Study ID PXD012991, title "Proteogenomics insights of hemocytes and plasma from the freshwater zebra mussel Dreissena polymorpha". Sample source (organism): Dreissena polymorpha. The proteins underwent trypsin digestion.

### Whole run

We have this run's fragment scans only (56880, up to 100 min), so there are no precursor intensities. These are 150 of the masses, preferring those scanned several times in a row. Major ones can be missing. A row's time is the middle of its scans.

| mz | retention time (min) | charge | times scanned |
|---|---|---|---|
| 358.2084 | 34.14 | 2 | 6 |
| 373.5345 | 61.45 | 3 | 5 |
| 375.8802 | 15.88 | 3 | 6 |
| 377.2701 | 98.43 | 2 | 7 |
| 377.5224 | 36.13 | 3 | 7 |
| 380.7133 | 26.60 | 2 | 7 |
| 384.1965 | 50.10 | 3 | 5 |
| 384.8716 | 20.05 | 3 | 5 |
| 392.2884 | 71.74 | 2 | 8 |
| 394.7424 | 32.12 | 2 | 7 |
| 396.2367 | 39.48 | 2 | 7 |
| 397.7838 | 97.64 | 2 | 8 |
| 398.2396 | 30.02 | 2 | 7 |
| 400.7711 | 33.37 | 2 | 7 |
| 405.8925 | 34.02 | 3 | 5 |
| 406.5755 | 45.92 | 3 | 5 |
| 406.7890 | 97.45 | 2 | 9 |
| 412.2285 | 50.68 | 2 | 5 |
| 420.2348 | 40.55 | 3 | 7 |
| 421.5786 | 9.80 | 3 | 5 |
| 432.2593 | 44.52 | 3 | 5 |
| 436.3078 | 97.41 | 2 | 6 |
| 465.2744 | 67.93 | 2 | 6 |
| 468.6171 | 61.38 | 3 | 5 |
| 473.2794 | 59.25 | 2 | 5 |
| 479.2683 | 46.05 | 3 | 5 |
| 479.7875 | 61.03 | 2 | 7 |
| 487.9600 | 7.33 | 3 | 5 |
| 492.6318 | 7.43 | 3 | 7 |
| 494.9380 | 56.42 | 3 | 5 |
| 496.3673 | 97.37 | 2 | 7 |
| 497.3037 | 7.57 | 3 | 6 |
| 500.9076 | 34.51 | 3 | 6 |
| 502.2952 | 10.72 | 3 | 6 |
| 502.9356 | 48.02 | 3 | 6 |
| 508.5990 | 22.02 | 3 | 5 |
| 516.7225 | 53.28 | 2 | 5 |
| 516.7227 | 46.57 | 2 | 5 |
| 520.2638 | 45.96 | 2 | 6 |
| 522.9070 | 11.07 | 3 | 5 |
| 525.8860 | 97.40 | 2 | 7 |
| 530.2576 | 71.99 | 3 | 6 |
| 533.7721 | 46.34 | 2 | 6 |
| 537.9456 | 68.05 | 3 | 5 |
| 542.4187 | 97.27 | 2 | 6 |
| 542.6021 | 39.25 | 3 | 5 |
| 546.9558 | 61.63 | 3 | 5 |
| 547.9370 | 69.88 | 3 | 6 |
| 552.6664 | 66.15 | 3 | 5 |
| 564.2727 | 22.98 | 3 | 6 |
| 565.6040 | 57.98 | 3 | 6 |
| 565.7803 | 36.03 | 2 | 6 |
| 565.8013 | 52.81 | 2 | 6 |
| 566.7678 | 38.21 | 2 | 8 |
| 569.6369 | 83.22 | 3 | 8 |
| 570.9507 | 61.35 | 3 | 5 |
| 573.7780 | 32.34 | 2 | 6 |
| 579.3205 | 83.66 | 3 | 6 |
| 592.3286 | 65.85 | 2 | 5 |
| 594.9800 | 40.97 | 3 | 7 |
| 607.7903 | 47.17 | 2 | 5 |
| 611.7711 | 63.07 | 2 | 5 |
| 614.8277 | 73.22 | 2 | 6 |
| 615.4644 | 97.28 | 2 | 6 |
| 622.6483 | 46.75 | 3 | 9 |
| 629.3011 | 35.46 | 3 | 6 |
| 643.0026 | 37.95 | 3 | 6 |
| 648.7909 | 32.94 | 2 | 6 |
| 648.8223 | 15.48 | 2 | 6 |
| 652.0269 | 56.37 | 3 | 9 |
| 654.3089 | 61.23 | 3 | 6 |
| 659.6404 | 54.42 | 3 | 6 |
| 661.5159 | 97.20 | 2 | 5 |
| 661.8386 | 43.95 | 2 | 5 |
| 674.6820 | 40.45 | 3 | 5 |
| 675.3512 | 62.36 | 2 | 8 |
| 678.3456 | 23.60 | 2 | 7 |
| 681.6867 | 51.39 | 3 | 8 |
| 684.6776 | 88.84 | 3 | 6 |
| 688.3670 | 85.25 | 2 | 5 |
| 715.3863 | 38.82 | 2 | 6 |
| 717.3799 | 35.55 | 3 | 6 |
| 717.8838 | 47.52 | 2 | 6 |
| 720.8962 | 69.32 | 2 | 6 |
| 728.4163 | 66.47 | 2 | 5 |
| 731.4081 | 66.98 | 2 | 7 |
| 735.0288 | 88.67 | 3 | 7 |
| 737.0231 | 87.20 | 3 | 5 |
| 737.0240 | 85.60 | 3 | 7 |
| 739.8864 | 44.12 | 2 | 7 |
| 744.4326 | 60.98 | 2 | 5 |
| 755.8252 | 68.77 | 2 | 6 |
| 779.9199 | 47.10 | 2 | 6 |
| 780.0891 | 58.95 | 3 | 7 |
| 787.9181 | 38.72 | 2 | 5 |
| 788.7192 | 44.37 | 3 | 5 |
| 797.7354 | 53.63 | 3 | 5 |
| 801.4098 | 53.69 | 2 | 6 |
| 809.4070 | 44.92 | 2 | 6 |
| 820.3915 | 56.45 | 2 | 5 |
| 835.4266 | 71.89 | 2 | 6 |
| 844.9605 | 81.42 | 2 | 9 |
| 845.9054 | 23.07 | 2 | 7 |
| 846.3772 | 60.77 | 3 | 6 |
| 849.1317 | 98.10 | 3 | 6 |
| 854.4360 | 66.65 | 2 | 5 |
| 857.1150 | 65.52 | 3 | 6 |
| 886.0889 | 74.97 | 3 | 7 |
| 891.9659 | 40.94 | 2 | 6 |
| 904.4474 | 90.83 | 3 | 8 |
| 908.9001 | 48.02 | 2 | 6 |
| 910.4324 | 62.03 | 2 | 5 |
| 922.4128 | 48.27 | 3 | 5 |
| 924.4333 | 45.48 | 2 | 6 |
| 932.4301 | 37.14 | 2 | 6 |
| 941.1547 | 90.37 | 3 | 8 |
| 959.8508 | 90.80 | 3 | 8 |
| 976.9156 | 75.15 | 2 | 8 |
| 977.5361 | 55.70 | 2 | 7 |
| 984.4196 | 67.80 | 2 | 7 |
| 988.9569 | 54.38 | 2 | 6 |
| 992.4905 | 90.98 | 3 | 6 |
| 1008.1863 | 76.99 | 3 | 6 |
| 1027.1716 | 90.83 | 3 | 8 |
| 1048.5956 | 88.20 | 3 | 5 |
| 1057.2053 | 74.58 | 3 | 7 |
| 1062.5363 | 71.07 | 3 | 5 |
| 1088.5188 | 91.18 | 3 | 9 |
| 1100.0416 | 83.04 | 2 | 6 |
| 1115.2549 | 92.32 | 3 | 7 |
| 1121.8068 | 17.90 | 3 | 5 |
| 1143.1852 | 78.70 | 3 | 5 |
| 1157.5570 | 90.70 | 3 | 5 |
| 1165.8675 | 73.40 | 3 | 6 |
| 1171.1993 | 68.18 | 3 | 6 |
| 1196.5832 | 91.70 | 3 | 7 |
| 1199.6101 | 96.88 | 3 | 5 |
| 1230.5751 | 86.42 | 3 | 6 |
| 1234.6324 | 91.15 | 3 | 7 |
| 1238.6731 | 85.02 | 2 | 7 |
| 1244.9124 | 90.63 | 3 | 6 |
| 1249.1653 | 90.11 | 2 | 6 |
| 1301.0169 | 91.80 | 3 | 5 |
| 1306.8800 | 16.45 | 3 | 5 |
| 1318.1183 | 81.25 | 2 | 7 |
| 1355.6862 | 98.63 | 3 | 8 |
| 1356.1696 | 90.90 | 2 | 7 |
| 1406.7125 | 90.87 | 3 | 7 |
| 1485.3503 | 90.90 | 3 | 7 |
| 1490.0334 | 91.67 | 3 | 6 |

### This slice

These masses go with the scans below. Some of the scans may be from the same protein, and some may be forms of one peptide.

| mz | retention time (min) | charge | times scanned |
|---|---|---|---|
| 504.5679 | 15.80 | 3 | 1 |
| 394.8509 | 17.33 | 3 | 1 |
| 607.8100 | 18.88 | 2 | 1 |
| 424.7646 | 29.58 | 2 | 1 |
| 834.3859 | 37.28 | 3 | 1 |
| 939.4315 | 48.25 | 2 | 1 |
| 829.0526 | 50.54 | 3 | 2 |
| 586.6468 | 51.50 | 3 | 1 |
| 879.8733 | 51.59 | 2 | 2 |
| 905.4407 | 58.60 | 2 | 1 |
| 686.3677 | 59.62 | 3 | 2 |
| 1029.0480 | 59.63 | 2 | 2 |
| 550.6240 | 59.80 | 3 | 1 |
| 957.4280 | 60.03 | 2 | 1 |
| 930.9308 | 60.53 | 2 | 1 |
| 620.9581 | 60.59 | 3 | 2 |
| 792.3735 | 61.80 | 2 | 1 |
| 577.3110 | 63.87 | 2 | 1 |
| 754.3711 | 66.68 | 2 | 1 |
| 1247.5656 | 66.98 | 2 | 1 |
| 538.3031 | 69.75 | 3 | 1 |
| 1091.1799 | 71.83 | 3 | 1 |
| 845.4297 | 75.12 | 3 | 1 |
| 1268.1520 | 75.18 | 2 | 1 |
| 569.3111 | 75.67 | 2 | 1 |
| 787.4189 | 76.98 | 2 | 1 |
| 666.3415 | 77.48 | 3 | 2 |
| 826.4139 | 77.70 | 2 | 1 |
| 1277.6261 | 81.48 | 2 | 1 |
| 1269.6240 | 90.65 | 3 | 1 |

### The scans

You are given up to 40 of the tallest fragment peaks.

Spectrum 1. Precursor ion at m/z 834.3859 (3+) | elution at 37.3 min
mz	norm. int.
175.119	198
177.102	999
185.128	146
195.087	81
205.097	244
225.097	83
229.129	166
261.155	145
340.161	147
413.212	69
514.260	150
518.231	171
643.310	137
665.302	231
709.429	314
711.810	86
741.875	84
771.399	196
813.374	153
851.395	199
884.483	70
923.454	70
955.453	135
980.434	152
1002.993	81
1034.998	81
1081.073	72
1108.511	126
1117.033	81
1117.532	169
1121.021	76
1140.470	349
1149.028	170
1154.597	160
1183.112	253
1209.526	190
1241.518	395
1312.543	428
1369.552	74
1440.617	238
Marked peaks:
y3 +HEK 413.212
y4 +T 514.260
y5 +E 643.310
y6 +K 771.399
y7 +I 884.483
y15^2+ 955.453
y20^2+ 1149.028
b2 +GF 205.097
y15-CH4SO^2+ 923.454
y20-CH4SO^2+ 1117.033
a2 177.102
y20-CH4SO^2+ 13C 1117.532
Proposed peptide: GFGGDSAYLSHM(ox)NTYIKETHEK [good]
Protein: Ras GTPase-activating-like protein IQGAP1 (DPMN_106592, A0A9D4K591)

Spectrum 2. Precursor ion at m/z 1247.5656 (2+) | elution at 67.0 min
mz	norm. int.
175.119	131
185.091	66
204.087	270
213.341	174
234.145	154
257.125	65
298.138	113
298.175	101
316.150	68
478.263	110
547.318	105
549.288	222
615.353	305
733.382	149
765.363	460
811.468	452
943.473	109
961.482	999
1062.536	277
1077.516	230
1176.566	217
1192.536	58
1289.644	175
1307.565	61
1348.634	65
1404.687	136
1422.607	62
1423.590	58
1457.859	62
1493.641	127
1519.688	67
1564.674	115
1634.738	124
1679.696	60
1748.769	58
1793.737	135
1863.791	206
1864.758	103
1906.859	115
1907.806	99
Marked peaks:
y2 +SK 234.145
y5 +SDL 549.288
y7 +SE 765.363
y9 +PV 961.482
y10 +T 1062.536
y11 +N 1176.566
y12 +L 1289.644
y13 +D 1404.687
y14 +D 1519.688
y15 +D 1634.738
y16 +N 1748.769
y17 +D 1863.791
y9-H2O 943.473
b2-H2O 185.091
b3-H2O 298.175
int. LDS-H2O 298.138
int. LDS 316.150
Proposed peptide: TTLDSLDNDDDLNTPVSESDLSK [firm]
Protein: non-specific serine/threonine protein kinase (DPMN_027038, A0A9D4LWA3)

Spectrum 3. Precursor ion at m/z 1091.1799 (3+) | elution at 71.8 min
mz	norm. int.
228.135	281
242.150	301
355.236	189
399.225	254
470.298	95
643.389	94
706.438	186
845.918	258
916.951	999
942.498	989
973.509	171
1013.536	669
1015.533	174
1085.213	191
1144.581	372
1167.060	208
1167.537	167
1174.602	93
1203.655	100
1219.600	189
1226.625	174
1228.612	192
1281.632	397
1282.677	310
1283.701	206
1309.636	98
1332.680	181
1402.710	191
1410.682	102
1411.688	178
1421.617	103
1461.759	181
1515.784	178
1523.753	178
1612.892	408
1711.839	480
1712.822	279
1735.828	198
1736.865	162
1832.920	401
Marked peaks:
y9 942.498
y10 +A 1013.536
y11 +M 1144.581
y12 +H 1281.632
y13 +E 1410.682
y14 +I 1523.753
y16 +PD 1735.828
y17 +P 1832.920
y17^2+ 916.951
y21^2+ 1167.060
b2 +QV 228.135
int. QL 242.150
y13 13C 1411.688
Proposed peptide: QVFSESMQLEEEPPDIEHMAPSQEAIAAR picked at isotope +2 [good]
Protein: Ankyrin repeat domain-containing protein (DPMN_010266, A0A9D4N2V2)

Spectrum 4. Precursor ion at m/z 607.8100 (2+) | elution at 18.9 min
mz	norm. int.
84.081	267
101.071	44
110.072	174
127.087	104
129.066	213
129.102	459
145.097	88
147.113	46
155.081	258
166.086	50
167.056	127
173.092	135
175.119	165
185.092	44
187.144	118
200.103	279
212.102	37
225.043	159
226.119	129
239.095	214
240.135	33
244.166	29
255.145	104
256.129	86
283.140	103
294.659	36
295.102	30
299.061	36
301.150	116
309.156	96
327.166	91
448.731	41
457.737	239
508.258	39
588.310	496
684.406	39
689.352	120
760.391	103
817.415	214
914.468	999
Marked peaks:
y1 +R 175.119
y6 588.310
y7 +T 689.352
y8 +A 760.391
y9 +G 817.415
y10 +P 914.468
y10^2+ 457.737
y11^2+ +T 508.258
b2 +GA 129.066
b3 +A 200.103
b4 +T 301.150
y10-H2O^2+ 448.731
b4-H2O 283.140
a2 101.071
int. PG-CO 127.087
int. AT-CO 145.097
int. PG 155.081
int. AT 173.092
int. PGA 226.119
int. TPG 256.129
int. ATPG 327.166
Proposed peptide: GAATPGATPGASTR [firm]
Protein: TOG domain-containing protein (DPMN_058383, A0A9D4HG22)

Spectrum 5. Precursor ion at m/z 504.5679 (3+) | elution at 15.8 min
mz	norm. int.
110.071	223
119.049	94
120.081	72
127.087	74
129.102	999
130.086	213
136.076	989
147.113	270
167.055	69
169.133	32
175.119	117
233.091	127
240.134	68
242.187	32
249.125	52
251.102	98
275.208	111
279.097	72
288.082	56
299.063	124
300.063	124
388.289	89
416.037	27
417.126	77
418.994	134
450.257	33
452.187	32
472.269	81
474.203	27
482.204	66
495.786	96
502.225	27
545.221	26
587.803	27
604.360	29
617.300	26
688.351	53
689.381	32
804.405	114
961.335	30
Marked peaks:
y1 +K 147.113
y2 +K 275.208
y3 +I 388.289
y6 +ADD 689.381
y7 +D 804.405
y11^2+ 617.300
b2 +YD 279.097
y1-H2O 129.102
y1-NH3 130.086
a2 251.102
int. DGD 288.082
int. DGDE 417.126
imm(Y) 136.076
Proposed peptide: YDGDEKDADDIKK [firm]
Protein: ERp29 N-terminal domain-containing protein (DPMN_016029, A0A9D4NDZ4)

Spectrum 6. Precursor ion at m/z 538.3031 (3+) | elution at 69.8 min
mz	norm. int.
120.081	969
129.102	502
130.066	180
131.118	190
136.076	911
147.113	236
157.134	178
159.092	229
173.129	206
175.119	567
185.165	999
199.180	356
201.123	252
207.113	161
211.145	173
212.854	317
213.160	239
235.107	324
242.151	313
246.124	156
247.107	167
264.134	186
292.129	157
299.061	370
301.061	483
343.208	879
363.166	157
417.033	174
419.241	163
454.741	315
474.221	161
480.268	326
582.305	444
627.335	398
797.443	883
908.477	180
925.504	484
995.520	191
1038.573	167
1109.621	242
Marked peaks:
y1 +R 175.119
y3 +PA 343.208
y4 +H 480.268
y5 +F 627.335
y7 +GL 797.443
y8 +Q 925.504
y10 +AL 1109.621
b2 +VL 213.160
y8-NH3 908.477
y8-NH3^2+ 454.741
a2 185.165
int. YA-CO 207.113
int. YA 235.107
int. LQ 242.151
int. QY-CO 264.134
int. QY 292.129
int. QYA 363.166
imm(F) 120.081
imm(Y) 136.076
Proposed peptide: VLQYALQGLFHPAR [firm]
Protein: TOG domain-containing protein (DPMN_058383, A0A9D4HG22)

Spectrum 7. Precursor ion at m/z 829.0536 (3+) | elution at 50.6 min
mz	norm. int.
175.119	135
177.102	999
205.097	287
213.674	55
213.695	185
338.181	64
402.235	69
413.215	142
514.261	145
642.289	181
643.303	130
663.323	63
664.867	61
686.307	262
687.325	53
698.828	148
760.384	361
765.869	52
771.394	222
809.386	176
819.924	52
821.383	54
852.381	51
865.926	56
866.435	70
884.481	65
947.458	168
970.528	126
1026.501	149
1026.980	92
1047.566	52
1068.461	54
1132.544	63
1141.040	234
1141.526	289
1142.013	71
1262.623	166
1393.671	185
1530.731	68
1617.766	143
Compared with scan 1, the neutral mass is about 16.00 Da lighter. Shared peaks include that scan's b2, y3, y4, y5, y6 and y7. Moved by the same mass, divided by the ion's charge: scan 1's y15^2+ to 947.458, y20^2+ to 1141.040.
Marked peaks:
y3 +HEK 413.215
y4 +T 514.261
y5 +E 643.303
y6 +K 771.394
y7 +I 884.481
y10 +NTY 1262.623
y11 +M 1393.671
y12 +H 1530.731
y12^2+ 765.869
y13 +S 1617.766
y13^2+ 809.386
y14^2+ +L 865.926
y15^2+ +Y 947.458
y17^2+ +SA 1026.501
y20^2+ +GGD 1141.040
b2 +GF 205.097
a2 177.102
int. LSH 338.181
y14^2+ 13C 866.435
Proposed peptide: GFGGDSAYLSHMNTYIKETHEK [firm]
Protein: Ras GTPase-activating-like protein IQGAP1 (DPMN_106592, A0A9D4K591)

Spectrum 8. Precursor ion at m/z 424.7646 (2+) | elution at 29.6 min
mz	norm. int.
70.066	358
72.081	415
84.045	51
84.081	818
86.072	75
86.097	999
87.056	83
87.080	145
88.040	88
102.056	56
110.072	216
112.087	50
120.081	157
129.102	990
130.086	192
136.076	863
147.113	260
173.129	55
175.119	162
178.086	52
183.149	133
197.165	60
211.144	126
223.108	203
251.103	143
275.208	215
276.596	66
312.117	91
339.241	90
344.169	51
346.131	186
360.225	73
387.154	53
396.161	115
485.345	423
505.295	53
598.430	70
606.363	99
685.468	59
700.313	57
Marked peaks:
y1 +K 147.113
y2 +K 275.208
y4 +PI 485.345
y5 +I 598.430
b2 +YS 251.103
y1-H2O 129.102
y1-NH3 130.086
a2 223.108
int. IP-CO 183.149
int. IP 211.144
int. PIK 339.241
imm(P) 70.066
imm(K-NH3) 84.081
imm(L/I) 86.097
imm(Y) 136.076
Proposed peptide: YSIPIKK [good]
Protein: ERp29 N-terminal domain-containing protein (DPMN_016029, A0A9D4NDZ4)

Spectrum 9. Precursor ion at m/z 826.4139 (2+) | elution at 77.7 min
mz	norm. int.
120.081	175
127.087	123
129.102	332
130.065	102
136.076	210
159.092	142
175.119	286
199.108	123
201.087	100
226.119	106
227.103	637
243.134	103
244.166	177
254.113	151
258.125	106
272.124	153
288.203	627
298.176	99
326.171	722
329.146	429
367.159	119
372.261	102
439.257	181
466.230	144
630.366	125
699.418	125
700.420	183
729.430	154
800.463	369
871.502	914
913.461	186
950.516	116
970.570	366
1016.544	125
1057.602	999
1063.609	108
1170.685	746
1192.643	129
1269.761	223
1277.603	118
Marked peaks:
y2 +PK 244.166
y3 +K 372.261
y8 950.516
y10 +EL 1192.643
b2 +(ac)-AS 201.087
b3 +A 272.124
b4 +G 329.146
y1-H2O 129.102
b3-H2O 254.113
imm(F) 120.081
Proposed peptide: (ac)-ASAGMELMFNSVKPK [firm]
Protein: Proteasome inhibitor PI31 subunit (DPMN_183425, A0A9D4DHI7)

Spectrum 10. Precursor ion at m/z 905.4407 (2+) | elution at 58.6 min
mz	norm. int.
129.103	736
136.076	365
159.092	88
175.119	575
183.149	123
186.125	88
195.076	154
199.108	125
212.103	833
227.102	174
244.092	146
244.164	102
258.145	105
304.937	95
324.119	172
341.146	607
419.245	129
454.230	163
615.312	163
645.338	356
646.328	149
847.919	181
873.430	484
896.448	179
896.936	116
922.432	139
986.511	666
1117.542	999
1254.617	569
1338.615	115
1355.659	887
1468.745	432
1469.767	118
Marked peaks:
y1 +R 175.119
y3 +LM 419.245
y5 +PE 645.338
y7 +NN 873.430
y8 +L 986.511
y9 +M 1117.542
y10 +H 1254.617
y11 +T 1355.659
y12 +I 1468.745
y14^2+ +PE 847.919
b2 +NP 212.103
b3 +E 341.146
b4 +I 454.230
b2-NH3 195.076
b3-NH3 324.119
int. PE-CO 199.108
int. PE 227.102
Proposed peptide: NPEITHMLNNPELMR picked at isotope +1 [firm]
Protein: Ubiquilin (DPMN_143513, A0A9D4GGE4)

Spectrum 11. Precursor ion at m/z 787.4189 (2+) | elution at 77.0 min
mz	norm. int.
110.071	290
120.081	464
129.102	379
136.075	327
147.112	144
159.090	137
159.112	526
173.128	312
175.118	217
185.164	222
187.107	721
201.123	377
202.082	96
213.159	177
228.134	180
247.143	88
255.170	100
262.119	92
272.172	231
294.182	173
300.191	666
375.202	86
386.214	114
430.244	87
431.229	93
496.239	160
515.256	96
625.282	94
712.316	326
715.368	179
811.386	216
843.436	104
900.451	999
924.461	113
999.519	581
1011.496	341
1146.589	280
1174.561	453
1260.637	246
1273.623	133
Marked peaks:
y1 +R 175.118
y2 +P 272.172
y3 +N 386.214
y4 +E 515.256
y6 +SL 715.368
y7 +Q 843.436
y8 +G 900.451
y9 +V 999.519
y10 +F 1146.589
y11 +N 1260.637
b2 +SL 201.123
a2 173.128
int. LNF 375.202
imm(F) 120.081
Proposed peptide: SLLNFVGQSLENPR [firm]
Protein: a variant or close relative of non-specific serine/threonine protein kinase (DPMN_027038, A0A9D4LWA3)

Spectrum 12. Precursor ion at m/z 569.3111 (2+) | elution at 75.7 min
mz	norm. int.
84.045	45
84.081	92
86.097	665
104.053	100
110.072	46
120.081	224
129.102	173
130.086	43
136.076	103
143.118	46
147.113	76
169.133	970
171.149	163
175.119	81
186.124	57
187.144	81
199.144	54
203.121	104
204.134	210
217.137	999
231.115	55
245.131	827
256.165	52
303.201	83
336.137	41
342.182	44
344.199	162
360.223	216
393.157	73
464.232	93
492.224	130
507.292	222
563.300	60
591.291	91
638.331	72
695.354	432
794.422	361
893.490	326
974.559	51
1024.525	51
Marked peaks:
y1 +K 147.113
y2 +G 204.134
y3 +V 303.201
y4 +G 360.223
y5 +F 507.292
y6 +M 638.331
y7 +G 695.354
y8 +V 794.422
y9 +V 893.490
y10 +M 1024.525
b2 +LM 245.131
b3 +V 344.199
y1-H2O 129.102
y1-NH3 130.086
y2-H2O 186.124
a2 217.137
int. VV-CO 171.149
int. VV 199.144
int. MV-CO 203.121
int. MV 231.115
int. VVG 256.165
int. GMF 336.137
int. GMFG 393.157
imm(K-NH3) 84.081
imm(L/I) 86.097
imm(M) 104.053
imm(F) 120.081
Proposed peptide: LMVVGMFGVGK [firm]
Protein: non-specific serine/threonine protein kinase (DPMN_027038, A0A9D4LWA3)

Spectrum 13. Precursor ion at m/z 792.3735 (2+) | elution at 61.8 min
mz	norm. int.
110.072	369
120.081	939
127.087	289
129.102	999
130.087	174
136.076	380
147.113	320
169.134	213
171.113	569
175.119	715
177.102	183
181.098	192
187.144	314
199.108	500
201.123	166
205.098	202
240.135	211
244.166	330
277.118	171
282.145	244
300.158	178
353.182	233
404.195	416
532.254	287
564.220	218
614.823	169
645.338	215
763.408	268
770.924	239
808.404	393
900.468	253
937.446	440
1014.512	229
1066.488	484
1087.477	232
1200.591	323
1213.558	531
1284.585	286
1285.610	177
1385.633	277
Marked peaks:
y1 +K 147.113
y2 +P 244.166
y3 +C(cam) 404.195
y4 +Q 532.254
y5 +I 645.338
y6 +Y 808.404
y7 +E 937.446
y8 +E 1066.488
y9 +F 1213.558
y10 +A 1284.585
y11 +T 1385.633
b2 +TP 199.108
b3 +T 300.158
y1-H2O 129.102
y1-NH3 130.087
b2-H2O 181.098
b3-H2O 282.145
b4-H2O 353.182
a2 171.113
int. FE 277.118
imm(F) 120.081
imm(Y) 136.076
Proposed peptide: TPTAFEEYIQC(cam)PK [firm]
Protein: a variant or close relative of non-specific serine/threonine protein kinase (DPMN_027038, A0A9D4LWA3)

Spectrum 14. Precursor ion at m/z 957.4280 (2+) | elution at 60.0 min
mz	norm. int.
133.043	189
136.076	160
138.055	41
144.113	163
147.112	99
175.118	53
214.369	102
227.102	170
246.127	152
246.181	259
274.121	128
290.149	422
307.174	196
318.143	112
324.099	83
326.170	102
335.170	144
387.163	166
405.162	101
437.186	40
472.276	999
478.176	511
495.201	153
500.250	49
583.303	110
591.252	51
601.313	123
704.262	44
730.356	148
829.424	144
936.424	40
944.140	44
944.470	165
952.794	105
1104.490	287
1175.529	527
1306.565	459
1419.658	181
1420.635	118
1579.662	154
Marked peaks:
y1 +K 147.112
y2 +V 246.181
y4 +PE 472.276
y5 +E 601.313
y6 +E 730.356
y7 +V 829.424
y8 +D 944.470
y9 +C(cam) 1104.490
y10 +A 1175.529
y11 +M 1306.565
y12 +L 1419.658
y13 +C(cam) 1579.662
b2 +K(carb)Y 335.170
b3 +C(cam) 495.201
y5-H2O 583.303
b2-NH3 318.143
b3-NH3 478.176
b4-NH3 591.252
a1 144.113
a2 307.174
int. EP 227.102
int. C(cam)L-CO 246.127
int. C(cam)L 274.121
int. YC(cam) 324.099
int. PEV 326.170
int. C(cam)LM 405.162
int. YC(cam)L 437.186
imm(C(cam)) 133.043
imm(Y) 136.076
Proposed peptide: K(carb)YC(cam)LMAC(cam)DVEEPEVK [good]
Protein: Ras GTPase-activating-like protein IQGAP1 (DPMN_106592, A0A9D4K591)

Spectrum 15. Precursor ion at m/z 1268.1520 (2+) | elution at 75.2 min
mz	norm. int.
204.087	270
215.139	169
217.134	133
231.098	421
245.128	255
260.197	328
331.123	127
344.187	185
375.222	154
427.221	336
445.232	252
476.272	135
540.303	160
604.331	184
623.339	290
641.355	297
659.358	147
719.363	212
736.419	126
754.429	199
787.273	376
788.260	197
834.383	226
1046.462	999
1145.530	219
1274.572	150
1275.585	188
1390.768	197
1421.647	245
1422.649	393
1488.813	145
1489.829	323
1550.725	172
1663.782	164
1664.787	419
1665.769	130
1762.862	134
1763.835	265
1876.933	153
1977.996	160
Marked peaks:
y2 +IK 260.197
y3 +D 375.222
y4 +T 476.272
y5 +Q 604.331
y6 +D 719.363
y7 +D 834.383
y9 +PD 1046.462
y10 +V 1145.530
y11 +E 1274.572
y12 +F 1421.647
y14 +N(deam)K 1664.787
y15 +V 1763.835
y16 +L 1876.933
y17 +T 1977.996
b2 +TE 231.098
b3 +I 344.187
b4 +T 445.232
b6 +LT 659.358
b12 1390.768
b13 +V 1489.829
b4-H2O 427.221
b5-H2O 540.303
b6-H2O 641.355
b7-H2O 754.429
b13-H2O^2+ 736.419
int. IT 215.139
y11 13C 1275.585
y12 13C 1422.649
Proposed peptide: TEITLTLVN(deam)KFEVPDDDQTDIK [tentative]; alternatively TEITLTLVNKFEVPDDDQTDIK picked at isotope +1 [tentative]
Either deamidation, or the instrument picked a heavier isotope.
Protein: Ras GTPase-activating-like protein IQGAP1 (DPMN_106592, A0A9D4K591)

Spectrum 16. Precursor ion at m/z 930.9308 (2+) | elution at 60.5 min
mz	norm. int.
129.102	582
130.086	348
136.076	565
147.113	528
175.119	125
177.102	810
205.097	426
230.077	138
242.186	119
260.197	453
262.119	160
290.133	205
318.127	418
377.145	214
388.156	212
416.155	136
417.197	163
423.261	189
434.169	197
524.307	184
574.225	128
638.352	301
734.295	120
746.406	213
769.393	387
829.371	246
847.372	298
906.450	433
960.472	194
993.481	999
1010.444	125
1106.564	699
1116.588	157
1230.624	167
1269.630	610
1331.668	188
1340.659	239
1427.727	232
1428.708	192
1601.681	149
Relative to scan 7, this peptide measures about 624.29 Da lighter. Recurring here: that scan's b2. Shifted by that mass: that scan's y7 to 260.197 (y2 here), y11 to 769.393 (y6 here), y12 to 906.450 (y7 here), y13 to 993.481 (y8 here).
Marked peaks:
y1 +K 147.113
y2 +I 260.197
y3 +Y 423.261
y4 +T 524.307
y5 +N 638.352
y6 +M 769.393
y7 +H 906.450
y8 +S 993.481
y9 +L 1106.564
y10 +Y 1269.630
y11 +A 1340.659
b2 +GF 205.097
b3 +G 262.119
b5 +GD 434.169
b15 1601.681
y1-H2O 129.102
y1-NH3 130.086
y2-H2O 242.186
b5-H2O 416.155
b7-H2O 574.225
a2 177.102
int. GGD 230.077
int. FGGD 377.145
imm(Y) 136.076
Proposed peptide: GFGGDSAYLSHMNTYIK [firm]
Protein: Ras GTPase-activating-like protein IQGAP1 (DPMN_106592, A0A9D4K591)
Probably co-isolated: MWVLTNGVVDSRPC(cam)VK/2 at m/z 930.98, with b2 318.127, b3 417.197, y10 1116.588, y11 1230.624, y12 1331.668

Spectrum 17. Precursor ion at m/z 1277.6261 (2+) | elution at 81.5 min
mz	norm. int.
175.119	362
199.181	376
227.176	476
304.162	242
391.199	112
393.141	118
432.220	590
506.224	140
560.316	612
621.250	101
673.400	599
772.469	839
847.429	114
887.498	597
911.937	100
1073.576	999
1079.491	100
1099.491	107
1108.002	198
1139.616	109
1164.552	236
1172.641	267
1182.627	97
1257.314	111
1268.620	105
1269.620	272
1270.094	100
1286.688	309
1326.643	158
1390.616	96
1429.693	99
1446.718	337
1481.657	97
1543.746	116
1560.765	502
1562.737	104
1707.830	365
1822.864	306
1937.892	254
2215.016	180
Marked peaks:
y1 +R 175.119
y2 +E 304.162
y3 +Q 432.220
y4 +K 560.316
y5 +L 673.400
y6 +V 772.469
y7 +D 887.498
y8 +W 1073.576
y9 +V 1172.641
y10 +N 1286.688
y11 +C(cam) 1446.718
y12 +N 1560.765
y13 +F 1707.830
y14 +D 1822.864
y14^2+ 911.937
y15 +D 1937.892
y17^2+ +GY 1079.491
y18 +G 2215.016
y18^2+ 1108.002
y19^2+ +L 1164.552
b2 +LL 227.176
b8 847.429
y11-NH3 1429.693
y12-NH3 1543.746
y18-NH3^2+ 1099.491
a2 199.181
prec-H2O^2+ 1268.620
int. LGGY 391.199
int. GGYD 393.141
Proposed peptide: LLLGGYDDFNC(cam)NVWDVLKQER [firm]
Protein: Guanine nucleotide-binding protein subunit beta (DPMN_124226, A0A9D4GV91)

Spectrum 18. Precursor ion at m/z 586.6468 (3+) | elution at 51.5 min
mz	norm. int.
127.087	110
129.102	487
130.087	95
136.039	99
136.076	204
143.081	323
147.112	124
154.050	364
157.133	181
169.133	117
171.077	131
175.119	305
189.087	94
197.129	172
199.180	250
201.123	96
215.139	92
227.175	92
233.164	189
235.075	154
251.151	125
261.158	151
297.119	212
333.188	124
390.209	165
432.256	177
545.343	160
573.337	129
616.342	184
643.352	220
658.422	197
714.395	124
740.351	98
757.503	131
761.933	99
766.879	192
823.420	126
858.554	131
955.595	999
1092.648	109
Marked peaks:
y1 +R 175.119
y3 +GT 333.188
y4 +V 432.256
y5 +L 545.343
y6 +I 658.422
y7 +V 757.503
y8 +T 858.554
y9 +P 955.595
y10 +H 1092.648
y14^2+ 761.933
b2 +SM(ox) 235.075
b2-CH4SO 171.077
Proposed peptide: SM(ox)TSEIHPTVILVGTR picked at isotope +1 [firm]
Protein: non-specific serine/threonine protein kinase (DPMN_027038, A0A9D4LWA3)

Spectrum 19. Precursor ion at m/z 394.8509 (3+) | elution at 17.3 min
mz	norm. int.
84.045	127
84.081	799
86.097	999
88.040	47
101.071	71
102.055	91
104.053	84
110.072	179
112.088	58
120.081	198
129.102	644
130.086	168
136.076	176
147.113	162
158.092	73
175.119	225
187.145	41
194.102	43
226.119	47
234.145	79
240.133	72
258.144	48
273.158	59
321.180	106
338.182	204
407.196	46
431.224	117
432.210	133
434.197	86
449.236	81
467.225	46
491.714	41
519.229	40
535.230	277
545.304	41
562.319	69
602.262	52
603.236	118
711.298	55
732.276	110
Marked peaks:
y1 +R 175.119
y2 +Y 338.182
y3 +E 467.225
y5 +ED 711.298
y6^2+ +R 434.197
y7^2+ +D 491.714
y8^2+ +S 535.230
y1-NH3 158.092
imm(E-H2O) 84.045
imm(L/I) 86.097
imm(D) 88.040
imm(E) 102.055
imm(R-NH3) 112.088
imm(Y) 136.076
Proposed peptide: ISDREDEYR [firm]
Protein: TOG domain-containing protein (DPMN_058383, A0A9D4HG22)

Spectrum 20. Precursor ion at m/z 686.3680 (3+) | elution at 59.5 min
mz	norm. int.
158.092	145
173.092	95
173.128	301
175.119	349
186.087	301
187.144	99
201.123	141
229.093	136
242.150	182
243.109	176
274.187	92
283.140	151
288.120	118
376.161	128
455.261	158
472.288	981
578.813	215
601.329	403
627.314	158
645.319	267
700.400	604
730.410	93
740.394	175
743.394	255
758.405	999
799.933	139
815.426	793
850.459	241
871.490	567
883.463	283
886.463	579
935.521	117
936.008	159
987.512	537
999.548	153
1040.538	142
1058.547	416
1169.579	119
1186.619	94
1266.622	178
Marked peaks:
y1 +R 175.119
y4 +PLS 472.288
y5 +E 601.329
y6 +V 700.400
y7 +D 815.426
y8 +A 886.463
y9 +T 987.512
y10 +A 1058.547
b7 645.319
b8 +L 758.405
b9 +I 871.490
b10 +Q 999.548
y1-NH3 158.092
y4-NH3 455.261
y10-H2O 1040.538
y11-NH3 1169.579
b7-H2O 627.314
b8-H2O 740.394
a8 730.410
int. AT 173.092
int. SL-CO 173.128
int. SL 201.123
int. IQ 242.150
int. ADT 288.120
Proposed peptide: KAAADTSLIQATADVEPLSR [firm]
Protein: Guanine nucleotide-binding protein subunit beta (DPMN_124226, A0A9D4GV91)

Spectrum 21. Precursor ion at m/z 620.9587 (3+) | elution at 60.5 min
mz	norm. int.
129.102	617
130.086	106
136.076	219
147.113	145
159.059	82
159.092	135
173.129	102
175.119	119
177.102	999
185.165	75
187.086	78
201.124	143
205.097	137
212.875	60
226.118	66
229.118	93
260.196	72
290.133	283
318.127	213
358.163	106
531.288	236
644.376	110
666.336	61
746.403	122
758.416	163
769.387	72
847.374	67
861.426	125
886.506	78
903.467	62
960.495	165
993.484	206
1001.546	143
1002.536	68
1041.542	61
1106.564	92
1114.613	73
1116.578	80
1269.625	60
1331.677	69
The same neutral mass as scan 16, in a different charge state and at about the same time. The peaks in common include scan 16's b2, y1, y2, y6, y8, y9 and y10.
Marked peaks:
y1 +K 147.113
y2 +I 260.196
y6 769.387
y8 +SH 993.484
y9 +L 1106.564
y10 +Y 1269.625
b2 +GF 205.097
y1-H2O 129.102
y1-NH3 130.086
b2-H2O 187.086
a2 177.102
imm(Y) 136.076
Proposed peptide: GFGGDSAYLSHMNTYIK [good]
Protein: Ras GTPase-activating-like protein IQGAP1 (DPMN_106592, A0A9D4K591)
Probably co-isolated: MWVLTNGVVDSRPC(cam)VK/3 at m/z 620.99, with b2 318.127, y7 861.426, y8 960.495, y10 1116.578, y12 1331.677

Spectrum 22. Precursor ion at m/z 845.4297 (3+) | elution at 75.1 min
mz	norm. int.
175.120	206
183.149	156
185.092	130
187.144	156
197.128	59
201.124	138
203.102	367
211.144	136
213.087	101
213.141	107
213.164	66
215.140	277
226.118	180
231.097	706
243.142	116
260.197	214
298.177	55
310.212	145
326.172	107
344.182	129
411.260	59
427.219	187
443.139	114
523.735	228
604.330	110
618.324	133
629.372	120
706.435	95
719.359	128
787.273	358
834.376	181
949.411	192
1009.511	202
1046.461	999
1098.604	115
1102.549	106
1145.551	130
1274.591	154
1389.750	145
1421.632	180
Marked peaks:
y2 +IK 260.197
y5 +QTD 604.330
y6 +D 719.359
y7 +D 834.376
y8 +D 949.411
y9 +P 1046.461
y9^2+ 523.735
y11 +EV 1274.591
y12 +F 1421.632
b2 +TE 231.097
b3 +I 344.182
b12 1389.750
b2-H2O 213.087
b3-H2O 326.172
b4-H2O 427.219
a2 203.102
int. IT-CO 187.144
int. VP 197.128
int. IT 215.140
int. PDDD 443.139
Proposed peptide: TEITLTLVNKFEVPDDDQTDIK [good]
Protein: Ras GTPase-activating-like protein IQGAP1 (DPMN_106592, A0A9D4K591)

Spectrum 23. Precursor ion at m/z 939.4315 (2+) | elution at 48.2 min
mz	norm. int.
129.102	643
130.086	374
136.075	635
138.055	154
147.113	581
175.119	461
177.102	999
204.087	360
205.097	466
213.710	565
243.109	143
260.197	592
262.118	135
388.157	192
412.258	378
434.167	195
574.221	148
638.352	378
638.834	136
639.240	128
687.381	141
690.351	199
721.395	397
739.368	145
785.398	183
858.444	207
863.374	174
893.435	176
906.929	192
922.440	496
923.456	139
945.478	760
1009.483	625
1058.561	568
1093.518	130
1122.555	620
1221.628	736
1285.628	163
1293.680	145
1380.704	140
Marked peaks:
y1 +K 147.113
y2 +I 260.197
y5 +NTY 638.352
y7 +HM(ox) 922.440
y8 +S 1009.483
y9 +L 1122.555
y10 +Y 1285.628
b2 +GF 205.097
b3 +G 262.118
b5 +GD 434.167
y1-H2O 129.102
y1-NH3 130.086
y7-CH4SO 858.444
y8-CH4SO 945.478
y9-CH4SO 1058.561
y10-CH4SO 1221.628
b7-H2O 574.221
a2 177.102
prec-CH4SO^2+ 906.929
imm(Y) 136.075
Proposed peptide: GFGGDSAYLSHM(ox)NTYIK picked at isotope +1 [firm]
Protein: Ras GTPase-activating-like protein IQGAP1 (DPMN_106592, A0A9D4K591)

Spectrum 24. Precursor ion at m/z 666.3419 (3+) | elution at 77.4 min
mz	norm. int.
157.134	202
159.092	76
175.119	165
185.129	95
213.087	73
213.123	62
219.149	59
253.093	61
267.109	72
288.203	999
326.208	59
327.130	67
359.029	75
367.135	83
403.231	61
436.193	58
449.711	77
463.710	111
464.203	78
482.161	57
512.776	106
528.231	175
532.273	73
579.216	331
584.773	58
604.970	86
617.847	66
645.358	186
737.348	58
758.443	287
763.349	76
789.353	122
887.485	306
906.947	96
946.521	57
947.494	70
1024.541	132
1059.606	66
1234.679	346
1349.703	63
Marked peaks:
y1 +R 175.119
y2 +L 288.203
y3 +D 403.231
y4 +E 532.273
y5 +L 645.358
y6 +L 758.443
y7 +E 887.485
y8 +H 1024.541
y8^2+ 512.776
y10 +PL 1234.679
y10^2+ 617.847
y11 +D 1349.703
y15^2+ 906.947
y15^3+ 604.970
b2 +IA 185.129
a2 157.134
int. PD 213.087
int. HD 253.093
int. HE 267.109
int. PDN 327.130
int. DNH 367.135
int. DNHD 482.161
int. PDNHD 579.216
Proposed peptide: IAPDNHDPLHELLEDLR [firm]
Protein: Ras GTPase-activating-like protein IQGAP1 (DPMN_106592, A0A9D4K591)

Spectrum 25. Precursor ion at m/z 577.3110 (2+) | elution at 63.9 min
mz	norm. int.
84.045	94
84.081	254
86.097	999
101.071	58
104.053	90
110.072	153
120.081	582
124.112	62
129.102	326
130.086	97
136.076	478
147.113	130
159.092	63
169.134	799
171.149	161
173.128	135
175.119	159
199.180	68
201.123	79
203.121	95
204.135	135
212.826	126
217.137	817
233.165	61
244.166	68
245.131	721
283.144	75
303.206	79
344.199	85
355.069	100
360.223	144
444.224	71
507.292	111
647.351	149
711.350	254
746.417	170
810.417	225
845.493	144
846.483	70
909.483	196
Compared with scan 12, this peptide measures about 16.00 Da heavier. Recurring here: that scan's b2, b3, y1, y2, y3, y4 and y5. Shifted by that mass: that scan's y7 to 711.350, y8 to 810.417, y9 to 909.483.
Marked peaks:
y1 +K 147.113
y2 +G 204.135
y3 +V 303.206
y4 +G 360.223
y5 +F 507.292
y7 +GM(ox) 711.350
y8 +V 810.417
y9 +V 909.483
b2 +LM 245.131
b3 +V 344.199
y1-H2O 129.102
y1-NH3 130.086
y7-CH4SO 647.351
y8-CH4SO 746.417
y9-CH4SO 845.493
a2 217.137
imm(K-NH3) 84.081
imm(L/I) 86.097
imm(M) 104.053
imm(F) 120.081
Proposed peptide: LMVVGM(ox)FGVGK [good]
Protein: non-specific serine/threonine protein kinase (DPMN_027038, A0A9D4LWA3)

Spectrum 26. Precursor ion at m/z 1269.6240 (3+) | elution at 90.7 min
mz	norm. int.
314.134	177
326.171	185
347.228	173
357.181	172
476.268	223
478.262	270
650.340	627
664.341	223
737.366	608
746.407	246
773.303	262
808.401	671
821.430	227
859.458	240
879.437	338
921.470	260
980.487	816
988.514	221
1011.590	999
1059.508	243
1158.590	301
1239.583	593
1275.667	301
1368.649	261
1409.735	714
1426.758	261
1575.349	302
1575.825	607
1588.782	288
Marked peaks: no assignments
Proposed peptide: unidentified

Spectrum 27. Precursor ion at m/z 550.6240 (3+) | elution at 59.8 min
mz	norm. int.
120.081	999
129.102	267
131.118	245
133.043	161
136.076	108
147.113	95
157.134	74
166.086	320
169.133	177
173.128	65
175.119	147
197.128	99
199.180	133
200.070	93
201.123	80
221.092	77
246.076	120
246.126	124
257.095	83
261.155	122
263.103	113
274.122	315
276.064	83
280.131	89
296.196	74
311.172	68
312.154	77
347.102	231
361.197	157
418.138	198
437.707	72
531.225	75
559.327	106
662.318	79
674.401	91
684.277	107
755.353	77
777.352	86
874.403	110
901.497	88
Marked peaks:
y1 +F 166.086
y2 +N 280.131
b2 +LC(cam) 274.122
y2-NH3 263.103
a2 246.126
int. PVN 311.172
imm(F) 120.081
imm(C(cam)) 133.043
Proposed peptide: LC(cam)LSKDDKITPVNF [tentative]
Protein: non-specific serine/threonine protein kinase (DPMN_027038, A0A9D4LWA3), if the peptide is right

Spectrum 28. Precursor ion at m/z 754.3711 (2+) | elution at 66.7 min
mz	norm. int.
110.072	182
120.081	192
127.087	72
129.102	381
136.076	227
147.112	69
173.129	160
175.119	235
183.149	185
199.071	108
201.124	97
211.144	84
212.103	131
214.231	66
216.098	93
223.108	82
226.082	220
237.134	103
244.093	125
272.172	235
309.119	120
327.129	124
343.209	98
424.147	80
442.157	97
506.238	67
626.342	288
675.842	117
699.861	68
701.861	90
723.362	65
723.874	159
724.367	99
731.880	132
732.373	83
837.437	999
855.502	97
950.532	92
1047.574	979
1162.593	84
Marked peaks:
y1 +R 175.119
y2 +P 272.172
y3 +A 343.209
y5 +PW 626.342
y7 +PN 837.437
y9 +PL 1047.574
y10 +D 1162.593
b2 +EN 244.093
y6-NH3 723.362
b2-H2O 226.082
b3-H2O 327.129
b4-H2O 442.157
a2 216.098
int. PL-CO 183.149
int. PL 211.144
int. PN 212.103
y6-NH3 13C 724.367
Proposed peptide: ENTDPLPNPWAPR picked at isotope +1 [firm]
Protein: Ubiquilin (DPMN_143513, A0A9D4GGE4)

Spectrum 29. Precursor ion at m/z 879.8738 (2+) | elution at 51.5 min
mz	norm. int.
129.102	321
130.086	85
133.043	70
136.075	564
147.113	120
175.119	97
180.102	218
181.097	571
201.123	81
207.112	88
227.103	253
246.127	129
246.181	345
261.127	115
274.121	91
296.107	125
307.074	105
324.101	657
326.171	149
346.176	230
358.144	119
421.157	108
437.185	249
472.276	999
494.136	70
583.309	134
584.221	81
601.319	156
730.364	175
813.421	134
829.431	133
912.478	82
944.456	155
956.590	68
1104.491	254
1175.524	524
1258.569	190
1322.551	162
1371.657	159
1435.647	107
Compared with scan 14, this peptide measures about 155.11 Da lighter. Recurring here: scan 14's y2, y4, y5, y6, y7, y8, y9 and y10.
Marked peaks:
y1 +K 147.113
y2 +V 246.181
y4 +PE 472.276
y5 +E 601.319
y6 +E 730.364
y7 +V 829.431
y8 +D 944.456
y9 +C(cam) 1104.491
y10 +A 1175.524
y11 +M(ox) 1322.551
y12 +L 1435.647
b2 +YC(cam) 324.101
b3 +L 437.185
b4 +M(ox) 584.221
y1-H2O 129.102
y1-NH3 130.086
y5-H2O 583.309
y11-CH4SO 1258.569
a2 296.107
int. EP 227.103
int. C(cam)L-CO 246.127
int. LM(ox) 261.127
int. C(cam)L 274.121
int. PEV 326.171
int. C(cam)LM(ox) 421.157
int. M(ox)AC(cam)D 494.136
imm(C(cam)) 133.043
imm(Y) 136.075
Proposed peptide: YC(cam)LM(ox)AC(cam)DVEEPEVK [firm]
Protein: Ras GTPase-activating-like protein IQGAP1 (DPMN_106592, A0A9D4K591)

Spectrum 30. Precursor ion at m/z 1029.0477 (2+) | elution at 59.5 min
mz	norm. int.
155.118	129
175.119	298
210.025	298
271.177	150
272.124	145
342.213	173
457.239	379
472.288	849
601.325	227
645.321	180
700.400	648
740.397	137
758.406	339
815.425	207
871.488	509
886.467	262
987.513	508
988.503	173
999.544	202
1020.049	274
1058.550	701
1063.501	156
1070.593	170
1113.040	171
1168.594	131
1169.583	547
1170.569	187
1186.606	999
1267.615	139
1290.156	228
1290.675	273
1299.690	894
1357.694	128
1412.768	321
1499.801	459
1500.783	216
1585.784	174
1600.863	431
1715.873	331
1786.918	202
Same neutral mass as scan 20, in a different charge state and at about the same time. Recurring here: scan 20's y1, y4, y5, y6, y7, y8, y9 and y10.
Marked peaks:
y1 +R 175.119
y4 +PLS 472.288
y5 +E 601.325
y6 +V 700.400
y7 +D 815.425
y8 +A 886.467
y9 +T 987.513
y10 +A 1058.550
y11 +Q 1186.606
y12 +I 1299.690
y13 +L 1412.768
y14 +S 1499.801
y15 +T 1600.863
y16 +D 1715.873
y17 +A 1786.918
b3 +KAA 271.177
b4 +A 342.213
b5 +D 457.239
b7 +TS 645.321
b8 +L 758.406
b9 +I 871.488
b10 +Q 999.544
b11 +A 1070.593
b14 +TAD 1357.694
b16 +VE 1585.784
y11-H2O 1168.594
y11-NH3 1169.583
b8-H2O 740.397
prec-H2O^2+ 1020.049
Proposed peptide: KAAADTSLIQATADVEPLSR [firm]
Protein: Guanine nucleotide-binding protein subunit beta (DPMN_124226, A0A9D4GV91)

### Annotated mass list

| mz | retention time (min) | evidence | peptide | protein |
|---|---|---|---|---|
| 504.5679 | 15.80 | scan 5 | YDGDEKDADDIKK | ERp29 N-terminal domain-containing protein (A0A9D4NDZ4) |
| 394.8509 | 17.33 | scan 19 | ISDREDEYR | TOG domain-containing protein (A0A9D4HG22) |
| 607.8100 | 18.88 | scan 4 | GAATPGATPGASTR | TOG domain-containing protein (A0A9D4HG22) |
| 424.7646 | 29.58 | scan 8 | YSIPIKK | ERp29 N-terminal domain-containing protein (A0A9D4NDZ4) |
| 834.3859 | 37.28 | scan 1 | GFGGDSAYLSHM(ox)NTYIKETHEK | Ras GTPase-activating-like protein IQGAP1 (A0A9D4K591) |
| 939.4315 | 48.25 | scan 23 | GFGGDSAYLSHM(ox)NTYIK picked at isotope +1 | Ras GTPase-activating-like protein IQGAP1 (A0A9D4K591) |
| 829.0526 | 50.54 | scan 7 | GFGGDSAYLSHMNTYIKETHEK | Ras GTPase-activating-like protein IQGAP1 (A0A9D4K591) |
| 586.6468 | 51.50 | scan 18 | SM(ox)TSEIHPTVILVGTR picked at isotope +1 | non-specific serine/threonine protein kinase (A0A9D4LWA3) |
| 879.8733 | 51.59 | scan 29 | YC(cam)LM(ox)AC(cam)DVEEPEVK | Ras GTPase-activating-like protein IQGAP1 (A0A9D4K591) |
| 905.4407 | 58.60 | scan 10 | NPEITHMLNNPELMR picked at isotope +1 | Ubiquilin (A0A9D4GGE4) |
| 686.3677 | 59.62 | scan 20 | KAAADTSLIQATADVEPLSR | Guanine nucleotide-binding protein subunit beta (A0A9D4GV91) |
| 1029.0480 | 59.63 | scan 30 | KAAADTSLIQATADVEPLSR | Guanine nucleotide-binding protein subunit beta (A0A9D4GV91) |
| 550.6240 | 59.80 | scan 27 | LC(cam)LSKDDKITPVNF (uncertain) | non-specific serine/threonine protein kinase (A0A9D4LWA3), if the peptide is right |
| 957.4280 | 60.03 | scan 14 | K(carb)YC(cam)LMAC(cam)DVEEPEVK | Ras GTPase-activating-like protein IQGAP1 (A0A9D4K591) |
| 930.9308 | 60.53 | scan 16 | GFGGDSAYLSHMNTYIK | Ras GTPase-activating-like protein IQGAP1 (A0A9D4K591) |
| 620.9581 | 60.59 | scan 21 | GFGGDSAYLSHMNTYIK | Ras GTPase-activating-like protein IQGAP1 (A0A9D4K591) |
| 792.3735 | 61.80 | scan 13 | TPTAFEEYIQC(cam)PK | a variant or close relative of non-specific serine/threonine protein kinase (A0A9D4LWA3) |
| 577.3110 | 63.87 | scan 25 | LMVVGM(ox)FGVGK | non-specific serine/threonine protein kinase (A0A9D4LWA3) |
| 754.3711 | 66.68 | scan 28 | ENTDPLPNPWAPR picked at isotope +1 | Ubiquilin (A0A9D4GGE4) |
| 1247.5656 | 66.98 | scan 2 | TTLDSLDNDDDLNTPVSESDLSK | non-specific serine/threonine protein kinase (A0A9D4LWA3) |
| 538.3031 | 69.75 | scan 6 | VLQYALQGLFHPAR | TOG domain-containing protein (A0A9D4HG22) |
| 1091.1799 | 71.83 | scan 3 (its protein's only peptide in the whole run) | QVFSESMQLEEEPPDIEHMAPSQEAIAAR picked at isotope +2 | Ankyrin repeat domain-containing protein (A0A9D4N2V2) (rests on one peptide) |
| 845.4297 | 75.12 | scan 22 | TEITLTLVNKFEVPDDDQTDIK | Ras GTPase-activating-like protein IQGAP1 (A0A9D4K591) |
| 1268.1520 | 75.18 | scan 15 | TEITLTLVN(deam)KFEVPDDDQTDIK (uncertain) | Ras GTPase-activating-like protein IQGAP1 (A0A9D4K591) |
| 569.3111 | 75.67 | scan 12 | LMVVGMFGVGK | non-specific serine/threonine protein kinase (A0A9D4LWA3) |
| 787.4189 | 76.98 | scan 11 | SLLNFVGQSLENPR | a variant or close relative of non-specific serine/threonine protein kinase (A0A9D4LWA3) |
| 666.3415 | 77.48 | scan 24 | IAPDNHDPLHELLEDLR | Ras GTPase-activating-like protein IQGAP1 (A0A9D4K591) |
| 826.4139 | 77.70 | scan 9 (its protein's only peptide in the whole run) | (ac)-ASAGMELMFNSVKPK | Proteasome inhibitor PI31 subunit (A0A9D4DHI7) (rests on one peptide) |
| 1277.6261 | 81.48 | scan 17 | LLLGGYDDFNC(cam)NVWDVLKQER | Guanine nucleotide-binding protein subunit beta (A0A9D4GV91) |
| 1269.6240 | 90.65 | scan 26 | unknown | - |

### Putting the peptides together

- Scans 1, 7, 14, 15, 16, 21, 22, 23, 24 and 29: 6 peptides of Ras GTPase-activating-like protein IQGAP1 (DPMN_106592, A0A9D4K591). These scans cover residues 1362-1383, 1386-1400, 1438-1454 and 1484-1505 of its 1609 residues.
- Scans 2, 11, 12, 13, 18 and 25: 5 peptides of non-specific serine/threonine protein kinase (DPMN_027038, A0A9D4LWA3) or of its close relatives. Scan 27 may belong here too.
- Scans 4, 6 and 19: 3 peptides of TOG domain-containing protein (DPMN_058383, A0A9D4HG22). These scans cover residues 175-183, 300-313 and 1348-1361 of its 1406 residues.
- Scans 5 and 8: 2 peptides of ERp29 N-terminal domain-containing protein (DPMN_016029, A0A9D4NDZ4). These scans cover residues 21-27 and 46-58 of its 88 residues.
- Scans 10 and 28: 2 peptides of Ubiquilin (DPMN_143513, A0A9D4GGE4). These scans cover residues 60-74 and 150-162 of its 436 residues.
- Scans 17, 20 and 30: 2 peptides of Guanine nucleotide-binding protein subunit beta (DPMN_124226, A0A9D4GV91). These scans cover residues 24-43 and 285-305 of its 341 residues.